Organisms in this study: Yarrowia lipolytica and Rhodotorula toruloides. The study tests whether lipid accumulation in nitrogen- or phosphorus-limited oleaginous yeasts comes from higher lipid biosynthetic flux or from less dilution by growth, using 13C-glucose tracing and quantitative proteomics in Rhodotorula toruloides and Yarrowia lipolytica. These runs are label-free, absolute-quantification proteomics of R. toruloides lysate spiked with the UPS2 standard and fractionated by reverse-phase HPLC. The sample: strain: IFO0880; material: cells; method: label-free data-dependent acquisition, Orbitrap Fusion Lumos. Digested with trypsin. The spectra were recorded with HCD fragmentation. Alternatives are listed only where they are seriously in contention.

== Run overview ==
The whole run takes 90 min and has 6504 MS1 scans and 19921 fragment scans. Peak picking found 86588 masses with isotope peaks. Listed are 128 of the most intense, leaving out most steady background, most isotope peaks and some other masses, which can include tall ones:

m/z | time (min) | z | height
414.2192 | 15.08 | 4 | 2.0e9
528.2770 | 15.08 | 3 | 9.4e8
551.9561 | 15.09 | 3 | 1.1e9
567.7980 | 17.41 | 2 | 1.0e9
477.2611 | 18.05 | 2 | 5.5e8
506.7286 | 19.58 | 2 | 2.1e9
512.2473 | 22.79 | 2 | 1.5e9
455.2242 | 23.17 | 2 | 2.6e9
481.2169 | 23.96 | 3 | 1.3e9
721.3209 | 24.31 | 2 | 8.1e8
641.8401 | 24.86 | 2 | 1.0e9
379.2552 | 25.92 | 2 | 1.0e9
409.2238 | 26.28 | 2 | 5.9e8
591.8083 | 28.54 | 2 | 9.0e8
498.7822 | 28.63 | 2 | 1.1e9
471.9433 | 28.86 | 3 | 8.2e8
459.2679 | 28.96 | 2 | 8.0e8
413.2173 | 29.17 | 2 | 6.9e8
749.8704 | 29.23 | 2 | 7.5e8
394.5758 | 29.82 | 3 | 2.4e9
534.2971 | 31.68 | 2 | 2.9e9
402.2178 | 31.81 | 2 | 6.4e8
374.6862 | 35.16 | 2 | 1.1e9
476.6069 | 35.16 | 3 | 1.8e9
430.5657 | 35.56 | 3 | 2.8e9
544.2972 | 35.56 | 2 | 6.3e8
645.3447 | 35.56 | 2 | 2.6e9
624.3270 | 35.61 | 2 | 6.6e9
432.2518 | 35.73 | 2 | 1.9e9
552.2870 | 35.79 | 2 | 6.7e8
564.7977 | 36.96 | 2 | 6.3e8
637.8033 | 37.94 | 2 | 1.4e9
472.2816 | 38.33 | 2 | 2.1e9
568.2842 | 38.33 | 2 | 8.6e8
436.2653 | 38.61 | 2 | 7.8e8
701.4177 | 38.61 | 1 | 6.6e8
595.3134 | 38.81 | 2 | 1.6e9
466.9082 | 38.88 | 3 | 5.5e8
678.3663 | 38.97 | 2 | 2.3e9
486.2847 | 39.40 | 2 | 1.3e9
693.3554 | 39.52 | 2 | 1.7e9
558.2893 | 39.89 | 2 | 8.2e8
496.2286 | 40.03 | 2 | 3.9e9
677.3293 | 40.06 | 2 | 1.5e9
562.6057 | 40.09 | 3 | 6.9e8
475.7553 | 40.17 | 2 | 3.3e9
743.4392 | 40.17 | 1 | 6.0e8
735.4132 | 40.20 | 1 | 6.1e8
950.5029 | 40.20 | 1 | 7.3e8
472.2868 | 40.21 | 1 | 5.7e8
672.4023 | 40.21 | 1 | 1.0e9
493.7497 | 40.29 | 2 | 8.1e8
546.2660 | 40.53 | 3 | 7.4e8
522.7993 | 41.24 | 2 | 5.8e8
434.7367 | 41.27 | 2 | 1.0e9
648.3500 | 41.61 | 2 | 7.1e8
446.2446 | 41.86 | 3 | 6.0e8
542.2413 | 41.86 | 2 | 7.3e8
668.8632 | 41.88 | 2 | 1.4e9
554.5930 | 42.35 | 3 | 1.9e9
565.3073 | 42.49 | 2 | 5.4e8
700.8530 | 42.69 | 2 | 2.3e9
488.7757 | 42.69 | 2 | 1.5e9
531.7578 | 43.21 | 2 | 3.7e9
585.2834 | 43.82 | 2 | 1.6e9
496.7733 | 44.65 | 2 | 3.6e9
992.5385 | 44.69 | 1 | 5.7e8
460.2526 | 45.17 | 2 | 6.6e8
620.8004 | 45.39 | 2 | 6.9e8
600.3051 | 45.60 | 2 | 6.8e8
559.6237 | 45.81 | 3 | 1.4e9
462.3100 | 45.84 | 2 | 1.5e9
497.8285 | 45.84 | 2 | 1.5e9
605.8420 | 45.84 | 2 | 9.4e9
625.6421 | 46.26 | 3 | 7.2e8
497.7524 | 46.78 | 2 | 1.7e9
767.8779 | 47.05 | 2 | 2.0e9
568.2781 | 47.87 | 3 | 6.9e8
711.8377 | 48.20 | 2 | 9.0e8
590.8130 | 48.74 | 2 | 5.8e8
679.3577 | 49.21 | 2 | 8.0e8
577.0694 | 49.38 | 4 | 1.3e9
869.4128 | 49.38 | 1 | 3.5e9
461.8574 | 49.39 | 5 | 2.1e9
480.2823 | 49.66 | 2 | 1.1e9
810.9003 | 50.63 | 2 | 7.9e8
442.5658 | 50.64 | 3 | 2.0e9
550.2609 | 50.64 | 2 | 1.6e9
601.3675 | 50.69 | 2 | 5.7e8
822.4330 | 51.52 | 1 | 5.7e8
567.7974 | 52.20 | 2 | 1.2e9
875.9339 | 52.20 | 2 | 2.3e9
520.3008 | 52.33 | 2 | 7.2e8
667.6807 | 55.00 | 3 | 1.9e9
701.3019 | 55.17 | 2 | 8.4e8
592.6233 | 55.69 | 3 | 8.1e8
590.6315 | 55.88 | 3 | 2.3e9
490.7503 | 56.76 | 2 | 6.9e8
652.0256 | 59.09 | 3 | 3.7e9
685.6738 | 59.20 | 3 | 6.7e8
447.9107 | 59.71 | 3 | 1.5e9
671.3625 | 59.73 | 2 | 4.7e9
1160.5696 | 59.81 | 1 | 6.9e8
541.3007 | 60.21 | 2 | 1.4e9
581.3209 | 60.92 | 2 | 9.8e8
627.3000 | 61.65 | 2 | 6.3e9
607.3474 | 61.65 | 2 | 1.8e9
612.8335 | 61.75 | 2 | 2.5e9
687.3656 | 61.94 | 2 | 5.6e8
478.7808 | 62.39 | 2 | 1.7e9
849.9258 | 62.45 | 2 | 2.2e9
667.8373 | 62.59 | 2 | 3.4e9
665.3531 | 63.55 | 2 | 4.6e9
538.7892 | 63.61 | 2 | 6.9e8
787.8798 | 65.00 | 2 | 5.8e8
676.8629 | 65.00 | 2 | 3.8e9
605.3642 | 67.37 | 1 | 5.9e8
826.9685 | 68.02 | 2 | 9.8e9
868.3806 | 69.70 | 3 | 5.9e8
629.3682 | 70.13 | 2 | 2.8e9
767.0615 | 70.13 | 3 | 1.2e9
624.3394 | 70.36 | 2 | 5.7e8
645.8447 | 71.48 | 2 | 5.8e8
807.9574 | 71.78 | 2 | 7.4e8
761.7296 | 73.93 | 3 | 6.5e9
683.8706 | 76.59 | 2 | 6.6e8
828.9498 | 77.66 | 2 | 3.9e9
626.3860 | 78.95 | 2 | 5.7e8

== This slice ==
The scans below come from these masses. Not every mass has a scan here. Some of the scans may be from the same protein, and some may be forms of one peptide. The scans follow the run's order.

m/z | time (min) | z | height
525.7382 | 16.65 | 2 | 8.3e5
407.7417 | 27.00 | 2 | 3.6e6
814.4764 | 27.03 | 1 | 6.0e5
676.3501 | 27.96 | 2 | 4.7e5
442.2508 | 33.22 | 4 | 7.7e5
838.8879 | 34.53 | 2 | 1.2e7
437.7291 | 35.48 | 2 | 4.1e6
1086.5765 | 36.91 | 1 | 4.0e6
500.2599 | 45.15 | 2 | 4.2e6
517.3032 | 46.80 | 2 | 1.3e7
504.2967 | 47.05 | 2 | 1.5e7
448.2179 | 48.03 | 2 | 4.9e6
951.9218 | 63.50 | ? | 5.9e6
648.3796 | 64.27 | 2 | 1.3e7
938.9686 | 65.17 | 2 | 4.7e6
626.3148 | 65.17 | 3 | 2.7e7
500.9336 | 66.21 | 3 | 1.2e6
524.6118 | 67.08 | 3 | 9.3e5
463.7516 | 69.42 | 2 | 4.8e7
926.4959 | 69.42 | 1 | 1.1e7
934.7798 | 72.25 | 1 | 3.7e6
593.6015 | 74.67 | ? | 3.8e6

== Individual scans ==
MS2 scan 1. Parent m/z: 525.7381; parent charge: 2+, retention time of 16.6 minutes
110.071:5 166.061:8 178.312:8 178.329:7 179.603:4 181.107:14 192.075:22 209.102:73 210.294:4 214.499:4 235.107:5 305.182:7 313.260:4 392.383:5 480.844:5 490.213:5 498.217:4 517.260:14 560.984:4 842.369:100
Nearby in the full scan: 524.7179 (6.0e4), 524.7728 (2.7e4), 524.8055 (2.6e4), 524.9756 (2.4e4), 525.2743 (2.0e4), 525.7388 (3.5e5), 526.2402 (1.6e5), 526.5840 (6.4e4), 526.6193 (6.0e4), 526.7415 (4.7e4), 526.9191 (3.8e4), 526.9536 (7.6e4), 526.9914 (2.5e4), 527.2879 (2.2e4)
Fragment annotation:
m/z 110.071: immonium H
m/z 181.107: a2
m/z 209.102: b2
m/z 305.182: y3
m/z 490.213: y8^2
m/z 517.260: y5
m/z 842.369: y7
Candidate: AHPC[Nethylmaleimide]PDGTK (70%); alternatively none of these (30%)

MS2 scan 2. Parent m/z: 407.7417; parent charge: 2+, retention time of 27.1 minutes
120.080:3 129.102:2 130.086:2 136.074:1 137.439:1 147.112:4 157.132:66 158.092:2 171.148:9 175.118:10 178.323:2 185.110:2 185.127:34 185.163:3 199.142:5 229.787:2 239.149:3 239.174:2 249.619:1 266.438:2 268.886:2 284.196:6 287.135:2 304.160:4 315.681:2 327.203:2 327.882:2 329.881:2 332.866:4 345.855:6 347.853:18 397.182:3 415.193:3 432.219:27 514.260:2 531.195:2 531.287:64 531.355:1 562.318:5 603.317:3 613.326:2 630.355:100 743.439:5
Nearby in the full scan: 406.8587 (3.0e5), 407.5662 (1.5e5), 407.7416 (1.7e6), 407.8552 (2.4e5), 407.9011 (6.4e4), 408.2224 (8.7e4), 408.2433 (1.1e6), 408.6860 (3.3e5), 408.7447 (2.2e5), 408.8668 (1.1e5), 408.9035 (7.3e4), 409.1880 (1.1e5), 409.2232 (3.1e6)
Fragment annotation:
m/z 157.132: a2
m/z 158.092: y1-NH3
m/z 171.148: internal VV-CO
m/z 175.118: y1
m/z 185.127: b2
m/z 199.142: internal VV
m/z 284.196: b3
m/z 287.135: y2-NH3
m/z 304.160: y2
m/z 315.681: y5^2
m/z 327.203: internal VVQ
m/z 415.193: y3-NH3
m/z 432.219: y3
m/z 514.260: y4-NH3
m/z 531.287: y4
m/z 613.326: y5-NH3
m/z 630.355: y5
m/z 743.439: y6
Candidate: ALVVQER (98%)

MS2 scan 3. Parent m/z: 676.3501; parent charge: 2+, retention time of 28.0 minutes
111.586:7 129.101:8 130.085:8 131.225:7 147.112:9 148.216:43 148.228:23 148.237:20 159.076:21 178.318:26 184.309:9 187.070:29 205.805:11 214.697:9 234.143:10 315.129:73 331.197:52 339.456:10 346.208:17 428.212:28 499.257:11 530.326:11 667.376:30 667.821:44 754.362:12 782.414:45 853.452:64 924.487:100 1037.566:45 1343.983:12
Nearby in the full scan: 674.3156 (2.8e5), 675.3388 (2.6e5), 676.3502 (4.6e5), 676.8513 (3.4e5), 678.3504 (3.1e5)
Fragment annotation:
m/z 129.101: y1-H2O
m/z 130.085: y1-NH3
m/z 147.112: y1
m/z 159.076: a2
m/z 187.070: b2
m/z 315.129: b3
m/z 346.208: y3
m/z 428.212: b4
m/z 499.257: b5
m/z 530.326: y5
m/z 667.376: y6
m/z 782.414: y7
m/z 853.452: y8
m/z 924.487: y9
m/z 1037.566: y10
Candidate: DAQIAADHALAQK (99%)

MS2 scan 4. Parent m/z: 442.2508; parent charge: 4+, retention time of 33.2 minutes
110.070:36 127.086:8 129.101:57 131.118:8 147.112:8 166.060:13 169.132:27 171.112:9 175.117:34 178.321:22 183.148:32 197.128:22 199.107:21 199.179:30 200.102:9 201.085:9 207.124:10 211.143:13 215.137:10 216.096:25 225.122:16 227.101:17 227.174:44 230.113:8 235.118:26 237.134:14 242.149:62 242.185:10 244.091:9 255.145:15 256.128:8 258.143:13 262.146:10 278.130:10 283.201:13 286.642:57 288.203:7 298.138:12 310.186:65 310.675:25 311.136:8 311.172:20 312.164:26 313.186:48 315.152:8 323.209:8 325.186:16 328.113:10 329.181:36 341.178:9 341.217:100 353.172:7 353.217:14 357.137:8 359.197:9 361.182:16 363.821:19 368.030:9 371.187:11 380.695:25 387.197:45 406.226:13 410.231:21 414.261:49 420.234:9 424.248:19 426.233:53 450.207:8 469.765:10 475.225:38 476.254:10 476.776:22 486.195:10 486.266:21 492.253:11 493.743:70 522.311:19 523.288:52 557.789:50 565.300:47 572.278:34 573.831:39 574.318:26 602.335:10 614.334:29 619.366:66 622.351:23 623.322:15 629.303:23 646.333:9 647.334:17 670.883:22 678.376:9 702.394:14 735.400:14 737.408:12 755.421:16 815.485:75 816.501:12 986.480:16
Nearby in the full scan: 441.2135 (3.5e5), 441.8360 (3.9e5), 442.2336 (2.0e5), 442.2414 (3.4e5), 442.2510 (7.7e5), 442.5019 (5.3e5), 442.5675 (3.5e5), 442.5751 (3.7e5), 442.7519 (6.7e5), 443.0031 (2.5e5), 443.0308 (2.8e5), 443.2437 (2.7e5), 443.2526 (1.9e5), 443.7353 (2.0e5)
Fragment annotation:
m/z 110.070: immonium H
m/z 175.117: y1
m/z 207.124: y5^3
m/z 262.146: b5^2
m/z 288.203: y2
m/z 298.138: internal PEA
m/z 310.186: y5^2
m/z 310.675: b6^2
m/z 359.197: b7^2
m/z 426.233: b4
m/z 476.254: b9^2
m/z 476.776: y8^2
m/z 522.311: y4
m/z 523.288: b5
m/z 565.300: b11-H2O^2
m/z 573.831: y10^2
m/z 574.318: b11^2
m/z 602.335: b6-H2O
m/z 614.334: b12-NH3^2
m/z 619.366: y5
m/z 622.351: y11^2
m/z 670.883: y12^2
m/z 815.485: y7
Candidate: KPEAPPPPHPVPPHLR (99%)

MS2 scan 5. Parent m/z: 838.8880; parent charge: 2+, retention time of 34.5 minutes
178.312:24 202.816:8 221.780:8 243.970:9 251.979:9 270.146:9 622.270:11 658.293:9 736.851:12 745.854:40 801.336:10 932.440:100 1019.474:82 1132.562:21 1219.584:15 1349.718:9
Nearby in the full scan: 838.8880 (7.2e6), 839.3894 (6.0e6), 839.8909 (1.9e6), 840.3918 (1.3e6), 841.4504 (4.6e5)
Fragment annotation:
m/z 622.270: y6
m/z 658.293: b7
m/z 736.851: y16-H2O^2
m/z 745.854: y16^2
m/z 932.440: y10
m/z 1019.474: y11
m/z 1132.562: y12
m/z 1219.584: y13
Candidate: DAPSSSLSPAAASSASDR (90%)

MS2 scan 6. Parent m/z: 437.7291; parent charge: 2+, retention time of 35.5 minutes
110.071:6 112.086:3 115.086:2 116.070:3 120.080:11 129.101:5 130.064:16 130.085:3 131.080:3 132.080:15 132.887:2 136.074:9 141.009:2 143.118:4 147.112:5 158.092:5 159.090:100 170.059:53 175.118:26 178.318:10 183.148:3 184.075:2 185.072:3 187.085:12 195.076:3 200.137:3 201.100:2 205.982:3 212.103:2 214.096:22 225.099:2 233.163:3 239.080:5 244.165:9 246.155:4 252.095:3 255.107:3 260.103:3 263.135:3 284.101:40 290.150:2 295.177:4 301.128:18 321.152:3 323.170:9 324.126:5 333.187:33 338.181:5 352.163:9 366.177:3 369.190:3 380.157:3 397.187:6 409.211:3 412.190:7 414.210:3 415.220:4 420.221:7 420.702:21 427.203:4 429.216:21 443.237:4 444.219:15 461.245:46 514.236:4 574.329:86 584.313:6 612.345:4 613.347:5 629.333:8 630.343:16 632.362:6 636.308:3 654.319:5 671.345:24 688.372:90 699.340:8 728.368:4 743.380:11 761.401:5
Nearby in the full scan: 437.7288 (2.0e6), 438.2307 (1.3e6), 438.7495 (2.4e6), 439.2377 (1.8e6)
Fragment annotation:
m/z 112.086: immonium R-NH3
m/z 158.092: y1-NH3
m/z 159.090: immonium W
m/z 175.118: y1
m/z 246.155: y2
m/z 284.101: b2-NH3
m/z 301.128: b2
m/z 333.187: y3
m/z 397.187: b3-NH3
m/z 414.210: b3
m/z 429.216: precursor-NH3^2
m/z 443.237: y4-H2O
m/z 444.219: y4-NH3
m/z 461.245: y4
m/z 574.329: y5
m/z 671.345: y6-NH3
m/z 688.372: y6
Candidate: WNLQSAR (99%)

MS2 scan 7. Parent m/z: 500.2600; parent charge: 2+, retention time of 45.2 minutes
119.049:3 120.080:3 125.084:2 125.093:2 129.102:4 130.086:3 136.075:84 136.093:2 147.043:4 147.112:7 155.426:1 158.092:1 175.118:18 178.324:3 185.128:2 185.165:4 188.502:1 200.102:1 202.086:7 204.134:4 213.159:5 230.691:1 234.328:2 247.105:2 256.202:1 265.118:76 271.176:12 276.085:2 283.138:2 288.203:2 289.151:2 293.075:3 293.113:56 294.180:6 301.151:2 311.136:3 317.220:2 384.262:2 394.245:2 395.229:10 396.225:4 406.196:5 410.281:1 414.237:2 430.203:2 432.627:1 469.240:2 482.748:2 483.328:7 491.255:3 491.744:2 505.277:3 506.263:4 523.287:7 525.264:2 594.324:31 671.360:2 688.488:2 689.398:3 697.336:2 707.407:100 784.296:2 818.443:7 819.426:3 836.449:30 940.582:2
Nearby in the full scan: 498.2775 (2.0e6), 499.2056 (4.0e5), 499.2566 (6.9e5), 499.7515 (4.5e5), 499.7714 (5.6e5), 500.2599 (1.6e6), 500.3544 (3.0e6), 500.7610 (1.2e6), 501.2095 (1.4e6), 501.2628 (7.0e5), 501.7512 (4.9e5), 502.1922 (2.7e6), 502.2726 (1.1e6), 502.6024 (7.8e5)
Fragment annotation:
m/z 120.080: immonium F
m/z 129.102: y1-H2O
m/z 130.086: y1-NH3
m/z 136.075: immonium Y
m/z 147.112: y1
m/z 185.128: internal LA
m/z 200.102: internal AQ
m/z 265.118: a2
m/z 283.138: internal AQT-H2O
m/z 289.151: y5-NH3^2
m/z 293.113: b2
m/z 294.180: y2
m/z 301.151: internal AQT
m/z 395.229: y3
m/z 406.196: b3
m/z 414.237: internal LAQT
m/z 491.255: precursor-H2O^2
m/z 491.744: precursor-NH3^2
m/z 505.277: y4-H2O
m/z 506.263: y4-NH3
m/z 523.287: y4
m/z 594.324: y5
m/z 689.398: y6-H2O
m/z 707.407: y6
m/z 818.443: y7-H2O
m/z 819.426: y7-NH3
m/z 836.449: y7
Candidate: YELAQTFK (99%)

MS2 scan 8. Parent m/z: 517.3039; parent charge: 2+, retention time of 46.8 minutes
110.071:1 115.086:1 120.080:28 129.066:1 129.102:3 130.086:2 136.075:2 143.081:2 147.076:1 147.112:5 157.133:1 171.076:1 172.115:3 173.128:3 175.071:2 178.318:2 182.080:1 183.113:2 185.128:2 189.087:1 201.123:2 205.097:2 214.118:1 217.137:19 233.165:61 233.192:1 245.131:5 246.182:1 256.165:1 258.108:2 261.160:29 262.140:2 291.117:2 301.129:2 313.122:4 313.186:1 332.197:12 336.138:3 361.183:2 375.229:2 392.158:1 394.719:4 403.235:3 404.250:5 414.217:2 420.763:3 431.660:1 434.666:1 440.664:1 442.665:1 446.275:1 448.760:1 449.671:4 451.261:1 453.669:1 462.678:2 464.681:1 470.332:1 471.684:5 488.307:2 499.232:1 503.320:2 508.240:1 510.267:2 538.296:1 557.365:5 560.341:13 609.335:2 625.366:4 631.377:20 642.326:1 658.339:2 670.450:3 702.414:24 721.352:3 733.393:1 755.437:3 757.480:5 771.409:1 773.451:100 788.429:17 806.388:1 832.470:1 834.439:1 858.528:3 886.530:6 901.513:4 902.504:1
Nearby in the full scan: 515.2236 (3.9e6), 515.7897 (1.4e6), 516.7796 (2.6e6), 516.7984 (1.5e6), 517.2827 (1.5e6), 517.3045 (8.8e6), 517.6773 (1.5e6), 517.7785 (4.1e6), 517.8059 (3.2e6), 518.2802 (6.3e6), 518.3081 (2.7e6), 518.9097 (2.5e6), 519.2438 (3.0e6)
Fragment annotation:
m/z 115.086: internal AA-CO
m/z 120.080: immonium F
m/z 129.066: internal AG
m/z 129.102: y1-H2O
m/z 130.086: y1-NH3
m/z 143.081: internal AA
m/z 147.112: y1
m/z 157.133: internal LA-CO
m/z 173.128: internal TV-CO
m/z 183.113: internal TV-H2O
m/z 185.128: internal LA
m/z 201.123: internal TV
m/z 214.118: internal AAA
m/z 233.165: a2
m/z 246.182: y2
m/z 256.165: internal LAA
m/z 261.160: b2
m/z 332.197: b3
m/z 403.235: b4
m/z 404.250: y4
m/z 503.320: y5
m/z 560.341: y6
m/z 631.377: y7
m/z 702.414: y8
m/z 755.437: y9-H2O
m/z 773.451: y9
m/z 788.429: b9
m/z 886.530: y10
Candidate: FLAAAGVGTVK (99%)
Further peaks fit a co-eluting peptide: MIYHLLDK, charge 2, m/z 516.78; its peaks: b2 245.131, y2 262.140, y4 488.307, y5 625.366, b5 658.339, y7 901.513

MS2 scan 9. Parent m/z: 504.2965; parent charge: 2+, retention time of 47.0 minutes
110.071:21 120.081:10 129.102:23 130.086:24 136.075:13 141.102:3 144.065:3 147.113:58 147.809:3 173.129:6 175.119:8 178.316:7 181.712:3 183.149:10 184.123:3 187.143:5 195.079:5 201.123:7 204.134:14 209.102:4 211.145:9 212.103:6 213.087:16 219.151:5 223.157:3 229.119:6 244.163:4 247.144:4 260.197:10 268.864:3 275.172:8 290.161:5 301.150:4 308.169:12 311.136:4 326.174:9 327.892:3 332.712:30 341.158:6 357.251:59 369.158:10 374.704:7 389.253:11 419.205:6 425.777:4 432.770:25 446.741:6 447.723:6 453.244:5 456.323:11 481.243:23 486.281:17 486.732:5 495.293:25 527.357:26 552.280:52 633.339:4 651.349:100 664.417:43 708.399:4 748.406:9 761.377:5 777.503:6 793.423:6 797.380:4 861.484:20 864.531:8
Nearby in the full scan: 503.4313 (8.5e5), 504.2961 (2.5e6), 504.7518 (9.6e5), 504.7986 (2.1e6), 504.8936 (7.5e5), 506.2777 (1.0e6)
Fragment annotation:
m/z 110.071: immonium H
m/z 129.102: y1-H2O
m/z 130.086: y1-NH3
m/z 144.065: b1
m/z 147.113: y1
m/z 173.129: internal SL-CO
m/z 183.149: internal PI-CO
m/z 201.123: internal SL
m/z 209.102: internal HA
m/z 211.145: internal PI
m/z 213.087: b2-H2O
m/z 260.197: y2
m/z 326.174: b6^2
m/z 332.712: y6^2
m/z 357.251: y3
m/z 374.704: b7^2
m/z 389.253: y7^2
m/z 432.770: y8^2
m/z 453.244: a4
m/z 456.323: y4
m/z 481.243: b4
m/z 495.293: precursor-H2O^2
m/z 527.357: y5
m/z 552.280: b5
m/z 633.339: b6-H2O
m/z 651.349: b6
m/z 664.417: y6
m/z 748.406: b7
m/z 777.503: y7
m/z 861.484: b8
m/z 864.531: y8
Candidate: [Acetyl]-TSLHAVPIK (99%)

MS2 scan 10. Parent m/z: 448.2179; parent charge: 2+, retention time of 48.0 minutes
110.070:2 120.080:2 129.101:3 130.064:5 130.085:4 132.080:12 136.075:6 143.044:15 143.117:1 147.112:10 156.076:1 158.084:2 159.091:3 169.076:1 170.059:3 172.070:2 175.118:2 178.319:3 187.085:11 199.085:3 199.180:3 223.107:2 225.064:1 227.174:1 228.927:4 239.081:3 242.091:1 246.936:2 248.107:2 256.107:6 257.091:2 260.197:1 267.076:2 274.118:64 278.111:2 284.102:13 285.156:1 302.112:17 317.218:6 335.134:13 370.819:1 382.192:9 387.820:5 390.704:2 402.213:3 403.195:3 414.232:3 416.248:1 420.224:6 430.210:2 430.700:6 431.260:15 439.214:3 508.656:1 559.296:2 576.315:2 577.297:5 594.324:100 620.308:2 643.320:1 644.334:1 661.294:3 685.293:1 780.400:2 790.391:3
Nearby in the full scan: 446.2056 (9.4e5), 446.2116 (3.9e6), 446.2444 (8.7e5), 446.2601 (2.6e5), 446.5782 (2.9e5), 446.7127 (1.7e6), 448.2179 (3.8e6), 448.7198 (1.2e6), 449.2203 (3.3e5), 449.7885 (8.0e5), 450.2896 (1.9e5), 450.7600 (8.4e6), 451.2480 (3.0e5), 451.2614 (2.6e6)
Fragment annotation:
m/z 129.101: y1-H2O
m/z 130.085: y1-NH3
m/z 136.075: immonium Y
m/z 147.112: y1
m/z 159.091: immonium W
m/z 172.070: internal NG
m/z 260.197: y2
m/z 274.118: a2
m/z 278.111: internal YN
m/z 284.102: b2-H2O
m/z 285.156: internal NGI
m/z 302.112: b2
m/z 317.218: y3
m/z 335.134: internal YNG
m/z 382.192: y6-NH3^2
m/z 390.704: y6^2
m/z 414.232: y4-NH3
m/z 431.260: y4
m/z 439.214: precursor-H2O^2
m/z 577.297: y5-NH3
m/z 594.324: y5
m/z 780.400: y6
Candidate: DWYNGIK (99%)

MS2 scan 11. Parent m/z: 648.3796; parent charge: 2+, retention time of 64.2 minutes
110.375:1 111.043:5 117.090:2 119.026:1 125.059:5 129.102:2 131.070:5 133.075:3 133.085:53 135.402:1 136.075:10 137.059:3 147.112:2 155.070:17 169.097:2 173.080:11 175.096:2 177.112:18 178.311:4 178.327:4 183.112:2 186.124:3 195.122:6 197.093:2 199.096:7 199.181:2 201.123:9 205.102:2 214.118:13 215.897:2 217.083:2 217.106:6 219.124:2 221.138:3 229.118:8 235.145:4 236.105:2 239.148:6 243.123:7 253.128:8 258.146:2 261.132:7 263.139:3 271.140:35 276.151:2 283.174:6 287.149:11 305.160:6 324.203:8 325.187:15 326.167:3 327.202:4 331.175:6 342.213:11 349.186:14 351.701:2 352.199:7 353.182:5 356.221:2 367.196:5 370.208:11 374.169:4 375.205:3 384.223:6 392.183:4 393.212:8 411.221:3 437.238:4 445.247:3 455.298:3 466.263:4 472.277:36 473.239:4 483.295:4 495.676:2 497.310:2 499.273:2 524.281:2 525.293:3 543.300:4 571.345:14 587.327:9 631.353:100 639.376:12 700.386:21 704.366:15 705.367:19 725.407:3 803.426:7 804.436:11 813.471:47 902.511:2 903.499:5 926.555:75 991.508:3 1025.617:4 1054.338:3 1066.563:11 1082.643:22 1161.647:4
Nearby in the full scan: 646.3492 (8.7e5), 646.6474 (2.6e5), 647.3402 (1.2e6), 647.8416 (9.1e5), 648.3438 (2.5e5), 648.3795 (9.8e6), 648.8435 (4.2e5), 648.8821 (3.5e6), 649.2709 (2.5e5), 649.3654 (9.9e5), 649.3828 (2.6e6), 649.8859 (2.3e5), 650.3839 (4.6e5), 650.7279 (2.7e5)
Fragment annotation:
m/z 129.102: y1-H2O
m/z 147.112: y1
m/z 186.124: a2
m/z 197.093: b2-NH3
m/z 214.118: b2
m/z 253.128: b3-H2O
m/z 258.146: y2-H2O
m/z 271.140: b3
m/z 342.213: a4
m/z 352.199: b4-H2O
m/z 353.182: b4-NH3
m/z 370.208: b4
m/z 384.223: internal NGVI
m/z 455.298: a5
m/z 466.263: b5-NH3
m/z 472.277: y4
m/z 483.295: b5
m/z 571.345: y5
m/z 639.376: precursor-H2O^2
m/z 700.386: y6
m/z 813.471: y7
m/z 926.555: y8
m/z 1025.617: y9
m/z 1082.643: y10
Candidate: VNGVIIEVPVEK (99%)

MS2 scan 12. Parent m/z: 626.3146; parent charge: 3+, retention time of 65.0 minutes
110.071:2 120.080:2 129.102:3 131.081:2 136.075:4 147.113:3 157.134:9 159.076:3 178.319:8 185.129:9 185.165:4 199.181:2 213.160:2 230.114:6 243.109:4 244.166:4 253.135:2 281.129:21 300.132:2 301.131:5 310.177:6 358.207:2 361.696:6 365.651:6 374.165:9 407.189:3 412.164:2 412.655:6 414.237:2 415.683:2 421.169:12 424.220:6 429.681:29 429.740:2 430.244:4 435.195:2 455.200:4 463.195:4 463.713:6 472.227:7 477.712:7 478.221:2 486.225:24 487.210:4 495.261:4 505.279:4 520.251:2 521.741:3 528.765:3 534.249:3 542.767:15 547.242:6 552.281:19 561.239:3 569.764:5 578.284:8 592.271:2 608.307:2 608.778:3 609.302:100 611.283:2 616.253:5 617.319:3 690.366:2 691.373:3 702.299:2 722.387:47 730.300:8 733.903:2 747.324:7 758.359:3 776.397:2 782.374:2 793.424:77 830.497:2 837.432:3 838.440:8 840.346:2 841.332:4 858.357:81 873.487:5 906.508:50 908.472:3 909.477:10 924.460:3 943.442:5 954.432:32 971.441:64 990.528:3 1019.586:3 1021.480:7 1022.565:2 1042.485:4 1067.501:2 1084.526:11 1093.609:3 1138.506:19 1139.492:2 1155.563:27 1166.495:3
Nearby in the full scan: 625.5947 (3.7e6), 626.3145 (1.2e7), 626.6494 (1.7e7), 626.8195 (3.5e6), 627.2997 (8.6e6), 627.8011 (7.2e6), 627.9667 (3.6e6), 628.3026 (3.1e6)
Fragment annotation:
m/z 110.071: immonium H
m/z 129.102: y1-H2O
m/z 136.075: immonium Y
m/z 147.113: y1
m/z 157.134: internal IA-CO
m/z 185.129: internal IA
m/z 243.109: internal NQ
m/z 300.132: internal GGAN
m/z 301.131: b2
m/z 310.177: y2
m/z 361.696: y7^2
m/z 365.651: b5^2
m/z 421.169: b6-NH3^2
m/z 424.220: y3
m/z 429.681: b6^2
m/z 477.712: b7-NH3^2
m/z 486.225: b7^2
m/z 487.210: b3
m/z 495.261: y4
m/z 534.249: b8-NH3^2
m/z 542.767: b8^2
m/z 552.281: y5
m/z 578.284: b9^2
m/z 592.271: y6-NH3
m/z 609.302: y6
m/z 616.253: b4
m/z 702.299: a5
m/z 722.387: y7
m/z 730.300: b5
m/z 776.397: y8-NH3
m/z 793.424: y8
m/z 840.346: b6-H2O
m/z 841.332: b6-NH3
m/z 858.357: b6
m/z 906.508: y9
m/z 943.442: a7
m/z 971.441: b7
m/z 1019.586: y10
m/z 1067.501: b8-NH3
m/z 1084.526: b8
m/z 1155.563: b9
Candidate: YHWENQIIALGGANYK (99%)

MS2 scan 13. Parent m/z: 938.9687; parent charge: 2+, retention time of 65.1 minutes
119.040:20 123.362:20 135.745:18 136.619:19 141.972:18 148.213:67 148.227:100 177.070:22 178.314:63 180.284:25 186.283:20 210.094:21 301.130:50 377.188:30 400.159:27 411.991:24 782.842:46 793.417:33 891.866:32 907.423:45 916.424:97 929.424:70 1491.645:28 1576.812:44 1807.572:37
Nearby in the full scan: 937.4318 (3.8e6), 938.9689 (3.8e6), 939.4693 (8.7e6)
Fragment annotation:
m/z 301.130: b2
m/z 793.417: y8
m/z 1576.812: y14
Candidate: YHWENQIIALGGANYK (60%); alternatively none of these (40%)

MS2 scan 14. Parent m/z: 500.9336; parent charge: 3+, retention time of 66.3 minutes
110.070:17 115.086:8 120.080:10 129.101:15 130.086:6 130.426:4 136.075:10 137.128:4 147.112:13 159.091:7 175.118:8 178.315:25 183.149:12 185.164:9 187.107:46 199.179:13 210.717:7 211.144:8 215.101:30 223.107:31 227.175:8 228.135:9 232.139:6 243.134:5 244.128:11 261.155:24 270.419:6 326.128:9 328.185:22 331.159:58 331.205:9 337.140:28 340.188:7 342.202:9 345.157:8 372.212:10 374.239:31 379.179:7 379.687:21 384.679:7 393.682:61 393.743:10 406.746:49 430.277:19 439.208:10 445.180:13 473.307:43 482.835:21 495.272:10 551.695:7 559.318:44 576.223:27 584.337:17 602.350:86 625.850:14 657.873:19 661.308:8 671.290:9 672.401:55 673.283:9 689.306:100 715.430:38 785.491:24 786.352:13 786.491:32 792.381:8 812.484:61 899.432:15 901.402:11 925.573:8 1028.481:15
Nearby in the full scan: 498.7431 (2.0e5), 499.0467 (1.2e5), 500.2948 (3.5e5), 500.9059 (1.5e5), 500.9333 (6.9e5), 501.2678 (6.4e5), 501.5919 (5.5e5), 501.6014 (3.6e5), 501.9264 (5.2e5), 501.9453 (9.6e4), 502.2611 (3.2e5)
Fragment annotation:
m/z 110.070: immonium H
m/z 129.101: y1-H2O
m/z 130.086: y1-NH3
m/z 136.075: immonium Y
m/z 147.112: y1
m/z 183.149: internal LP-CO
m/z 211.144: internal LP
m/z 223.107: a2
m/z 228.135: internal LN
m/z 243.134: internal LE
m/z 244.128: y2-NH3
m/z 261.155: y2
m/z 326.128: internal GHM
m/z 340.188: internal PLE
m/z 342.202: internal LEV
m/z 345.157: b6^2
m/z 374.239: y3
m/z 384.679: b7-H2O^2
m/z 393.682: b7^2
m/z 406.746: y7^2
m/z 439.208: internal GHML
m/z 445.180: b4
m/z 473.307: y4
m/z 576.223: b5
m/z 584.337: y5-H2O
m/z 602.350: y5
m/z 625.850: y11^2
m/z 661.308: a6
m/z 671.290: b6-H2O
m/z 689.306: b6
m/z 715.430: y6
m/z 786.352: b7
m/z 812.484: y7
m/z 899.432: b8
m/z 925.573: y8
m/z 1028.481: b9
Candidate: SYGHMLPLEVLNK (99%)

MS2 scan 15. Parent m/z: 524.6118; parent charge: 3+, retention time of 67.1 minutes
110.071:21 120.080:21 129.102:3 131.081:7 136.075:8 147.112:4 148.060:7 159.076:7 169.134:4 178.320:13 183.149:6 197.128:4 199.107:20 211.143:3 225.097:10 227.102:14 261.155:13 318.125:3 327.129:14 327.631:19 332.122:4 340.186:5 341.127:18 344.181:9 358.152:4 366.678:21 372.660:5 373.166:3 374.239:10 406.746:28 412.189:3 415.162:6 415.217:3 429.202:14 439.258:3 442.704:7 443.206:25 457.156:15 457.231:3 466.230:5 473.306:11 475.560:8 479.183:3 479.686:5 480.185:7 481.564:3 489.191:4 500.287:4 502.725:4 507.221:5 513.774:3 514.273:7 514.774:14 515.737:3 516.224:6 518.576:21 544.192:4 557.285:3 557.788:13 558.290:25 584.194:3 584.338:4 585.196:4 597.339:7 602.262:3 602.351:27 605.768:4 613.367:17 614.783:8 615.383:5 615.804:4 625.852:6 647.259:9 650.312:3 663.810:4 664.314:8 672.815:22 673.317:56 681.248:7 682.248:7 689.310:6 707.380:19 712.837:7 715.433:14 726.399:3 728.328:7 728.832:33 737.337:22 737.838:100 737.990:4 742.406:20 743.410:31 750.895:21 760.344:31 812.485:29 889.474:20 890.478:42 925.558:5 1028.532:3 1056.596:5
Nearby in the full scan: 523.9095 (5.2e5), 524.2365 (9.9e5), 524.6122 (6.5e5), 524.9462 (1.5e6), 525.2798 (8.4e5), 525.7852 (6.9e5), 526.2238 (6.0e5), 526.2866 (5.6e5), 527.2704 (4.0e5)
Against scan 14, the neutral mass is about 71.03 Da heavier. Shared peaks include that scan's y2, y3, y4, y5, y6, y7, y7^2 and y11^2. Moved by the same mass, divided by the ion's charge: scan 14's b4 to 516.224 (b5 here), b5 to 647.259 (b6 here), b6 to 760.344 (b7 here), b7^2 to 429.202 (b8^2 here).
Fragment annotation:
m/z 110.071: immonium H
m/z 129.102: y1-H2O
m/z 131.081: y2^2
m/z 136.075: immonium Y
m/z 147.112: y1
m/z 159.076: b2
m/z 261.155: y2
m/z 340.186: internal PLE
m/z 358.152: internal YGH
m/z 374.239: y3
m/z 406.746: y7^2
m/z 429.202: b8^2
m/z 473.306: y4
m/z 489.191: internal YGHM
m/z 516.224: b5
m/z 584.338: y5-H2O
m/z 597.339: y10^2
m/z 602.351: y5
m/z 625.852: y11^2
m/z 647.259: b6
m/z 707.380: y12^2
m/z 715.433: y6
m/z 750.895: y13^2
m/z 760.344: b7
m/z 812.485: y7
Candidate: ASYGHMLPLEVLNK (99%)

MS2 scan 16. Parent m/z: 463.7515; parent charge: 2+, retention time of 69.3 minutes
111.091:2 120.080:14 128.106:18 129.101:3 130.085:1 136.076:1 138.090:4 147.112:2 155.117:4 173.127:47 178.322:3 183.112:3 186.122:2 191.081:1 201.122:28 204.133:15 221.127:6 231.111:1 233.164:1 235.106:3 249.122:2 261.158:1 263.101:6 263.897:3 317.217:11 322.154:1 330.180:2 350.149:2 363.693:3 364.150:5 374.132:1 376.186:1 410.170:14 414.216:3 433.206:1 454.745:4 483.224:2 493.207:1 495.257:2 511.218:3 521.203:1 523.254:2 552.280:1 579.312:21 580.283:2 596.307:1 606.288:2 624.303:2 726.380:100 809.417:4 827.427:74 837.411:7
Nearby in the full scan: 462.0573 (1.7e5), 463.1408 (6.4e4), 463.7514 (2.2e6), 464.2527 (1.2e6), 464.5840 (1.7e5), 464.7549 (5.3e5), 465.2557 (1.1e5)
Fragment annotation:
m/z 120.080: immonium F
m/z 129.101: y1-H2O
m/z 130.085: y1-NH3
m/z 147.112: y1
m/z 173.127: a2
m/z 183.112: b2-H2O
m/z 186.122: y2-H2O
m/z 201.122: b2
m/z 204.133: y2
m/z 221.127: internal TF-CO
m/z 231.111: internal TF-H2O
m/z 233.164: internal FL-CO
m/z 235.106: internal FD-CO
m/z 249.122: internal TF
m/z 261.158: internal FL
m/z 263.101: internal FD
m/z 317.217: y3
m/z 330.180: b3-H2O
m/z 363.693: y6^2
m/z 364.150: internal TFD
m/z 376.186: internal DFL
m/z 410.170: internal FDF
m/z 414.216: y7^2
m/z 433.206: internal DFLG
m/z 454.745: precursor-H2O^2
m/z 511.218: internal TFDF
m/z 523.254: internal FDFL
m/z 579.312: y5
m/z 726.380: y6
m/z 809.417: y7-H2O
m/z 827.427: y7
Candidate: VTFDFLGK (99%)

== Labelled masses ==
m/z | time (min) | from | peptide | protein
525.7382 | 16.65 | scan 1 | AHPC[Nethylmaleimide]PDGTK (uncertain) | DNA topoisomerase I (A0A0K3C8T0), if the peptide is right
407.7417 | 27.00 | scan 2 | ALVVQER | DNA topoisomerase I (A0A0K3C8T0)
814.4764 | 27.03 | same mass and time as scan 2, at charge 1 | ALVVQER | DNA topoisomerase I (A0A0K3C8T0)
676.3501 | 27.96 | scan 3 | DAQIAADHALAQK | Actin cytoskeleton-regulatory complex protein SLA1 (A0A0K3C6B2)
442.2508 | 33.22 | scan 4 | KPEAPPPPHPVPPHLR | methionyl-tRNA formyltransferase (A0A061BJC3)
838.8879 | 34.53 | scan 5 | DAPSSSLSPAAASSASDR | Actin cytoskeleton-regulatory complex protein SLA1 (A0A0K3C6B2)
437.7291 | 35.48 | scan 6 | WNLQSAR | methionyl-tRNA formyltransferase (A0A061BJC3)
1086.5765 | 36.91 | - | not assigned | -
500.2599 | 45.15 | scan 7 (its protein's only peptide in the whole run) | YELAQTFK | BY PROTMAP: gi|647399997|emb|CDR45054.1| RHTO0S10e04566g1_1 [Rhodosporidium toruloides] (A0A0K3CFZ4) (rests on one peptide)
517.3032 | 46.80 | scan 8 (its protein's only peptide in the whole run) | FLAAAGVGTVK | RHTO0S14e05116g1_1 (A0A061BDW3) (rests on one peptide)
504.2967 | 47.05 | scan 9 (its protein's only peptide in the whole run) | [Acetyl]-TSLHAVPIK | Phospholipid/glycerol acyltransferase domain-containing protein (A0A0K3C3P0) (rests on one peptide)
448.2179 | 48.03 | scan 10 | DWYNGIK | methionyl-tRNA formyltransferase (A0A061BJC3)
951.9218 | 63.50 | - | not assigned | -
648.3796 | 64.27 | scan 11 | VNGVIIEVPVEK | Actin cytoskeleton-regulatory complex protein SLA1 (A0A0K3C6B2)
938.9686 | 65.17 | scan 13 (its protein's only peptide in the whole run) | YHWENQIIALGGANYK (uncertain) | Pre-mRNA-splicing factor ISY1 (A0A511KIN0), if the peptide is right (rests on one peptide)
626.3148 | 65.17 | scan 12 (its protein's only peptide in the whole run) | YHWENQIIALGGANYK | Pre-mRNA-splicing factor ISY1 (A0A511KIN0) (rests on one peptide)
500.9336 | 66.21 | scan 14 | SYGHMLPLEVLNK | methionyl-tRNA formyltransferase (A0A061BJC3)
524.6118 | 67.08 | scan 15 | ASYGHMLPLEVLNK | methionyl-tRNA formyltransferase (A0A061BJC3)
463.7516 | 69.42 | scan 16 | VTFDFLGK | DNA topoisomerase I (A0A0K3C8T0)
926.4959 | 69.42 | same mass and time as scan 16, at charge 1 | VTFDFLGK | DNA topoisomerase I (A0A0K3C8T0)
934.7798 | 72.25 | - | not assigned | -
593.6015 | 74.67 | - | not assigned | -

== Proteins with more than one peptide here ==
- Scans 2 and 16: 2 peptides of DNA topoisomerase I (FGENESH: predicted gene_3.456, A0A0K3C8T0). These scans cover residues 593-600 and 765-771 of its 907 residues. Scan 1 may belong here too.
- Scans 3, 5 and 11: 3 peptides of Actin cytoskeleton-regulatory complex protein SLA1 (FGENESH: predicted gene_2.249, A0A0K3C6B2). These scans cover residues 628-639 and 777-807 of its 1270 residues.
- Scans 4, 6, 10, 14 and 15: 5 peptides of methionyl-tRNA formyltransferase (RHTO0S_13e05534g, A0A061BJC3). These scans cover residues 145-158, 285-291, 381-387 and 420-435 of its 449 residues.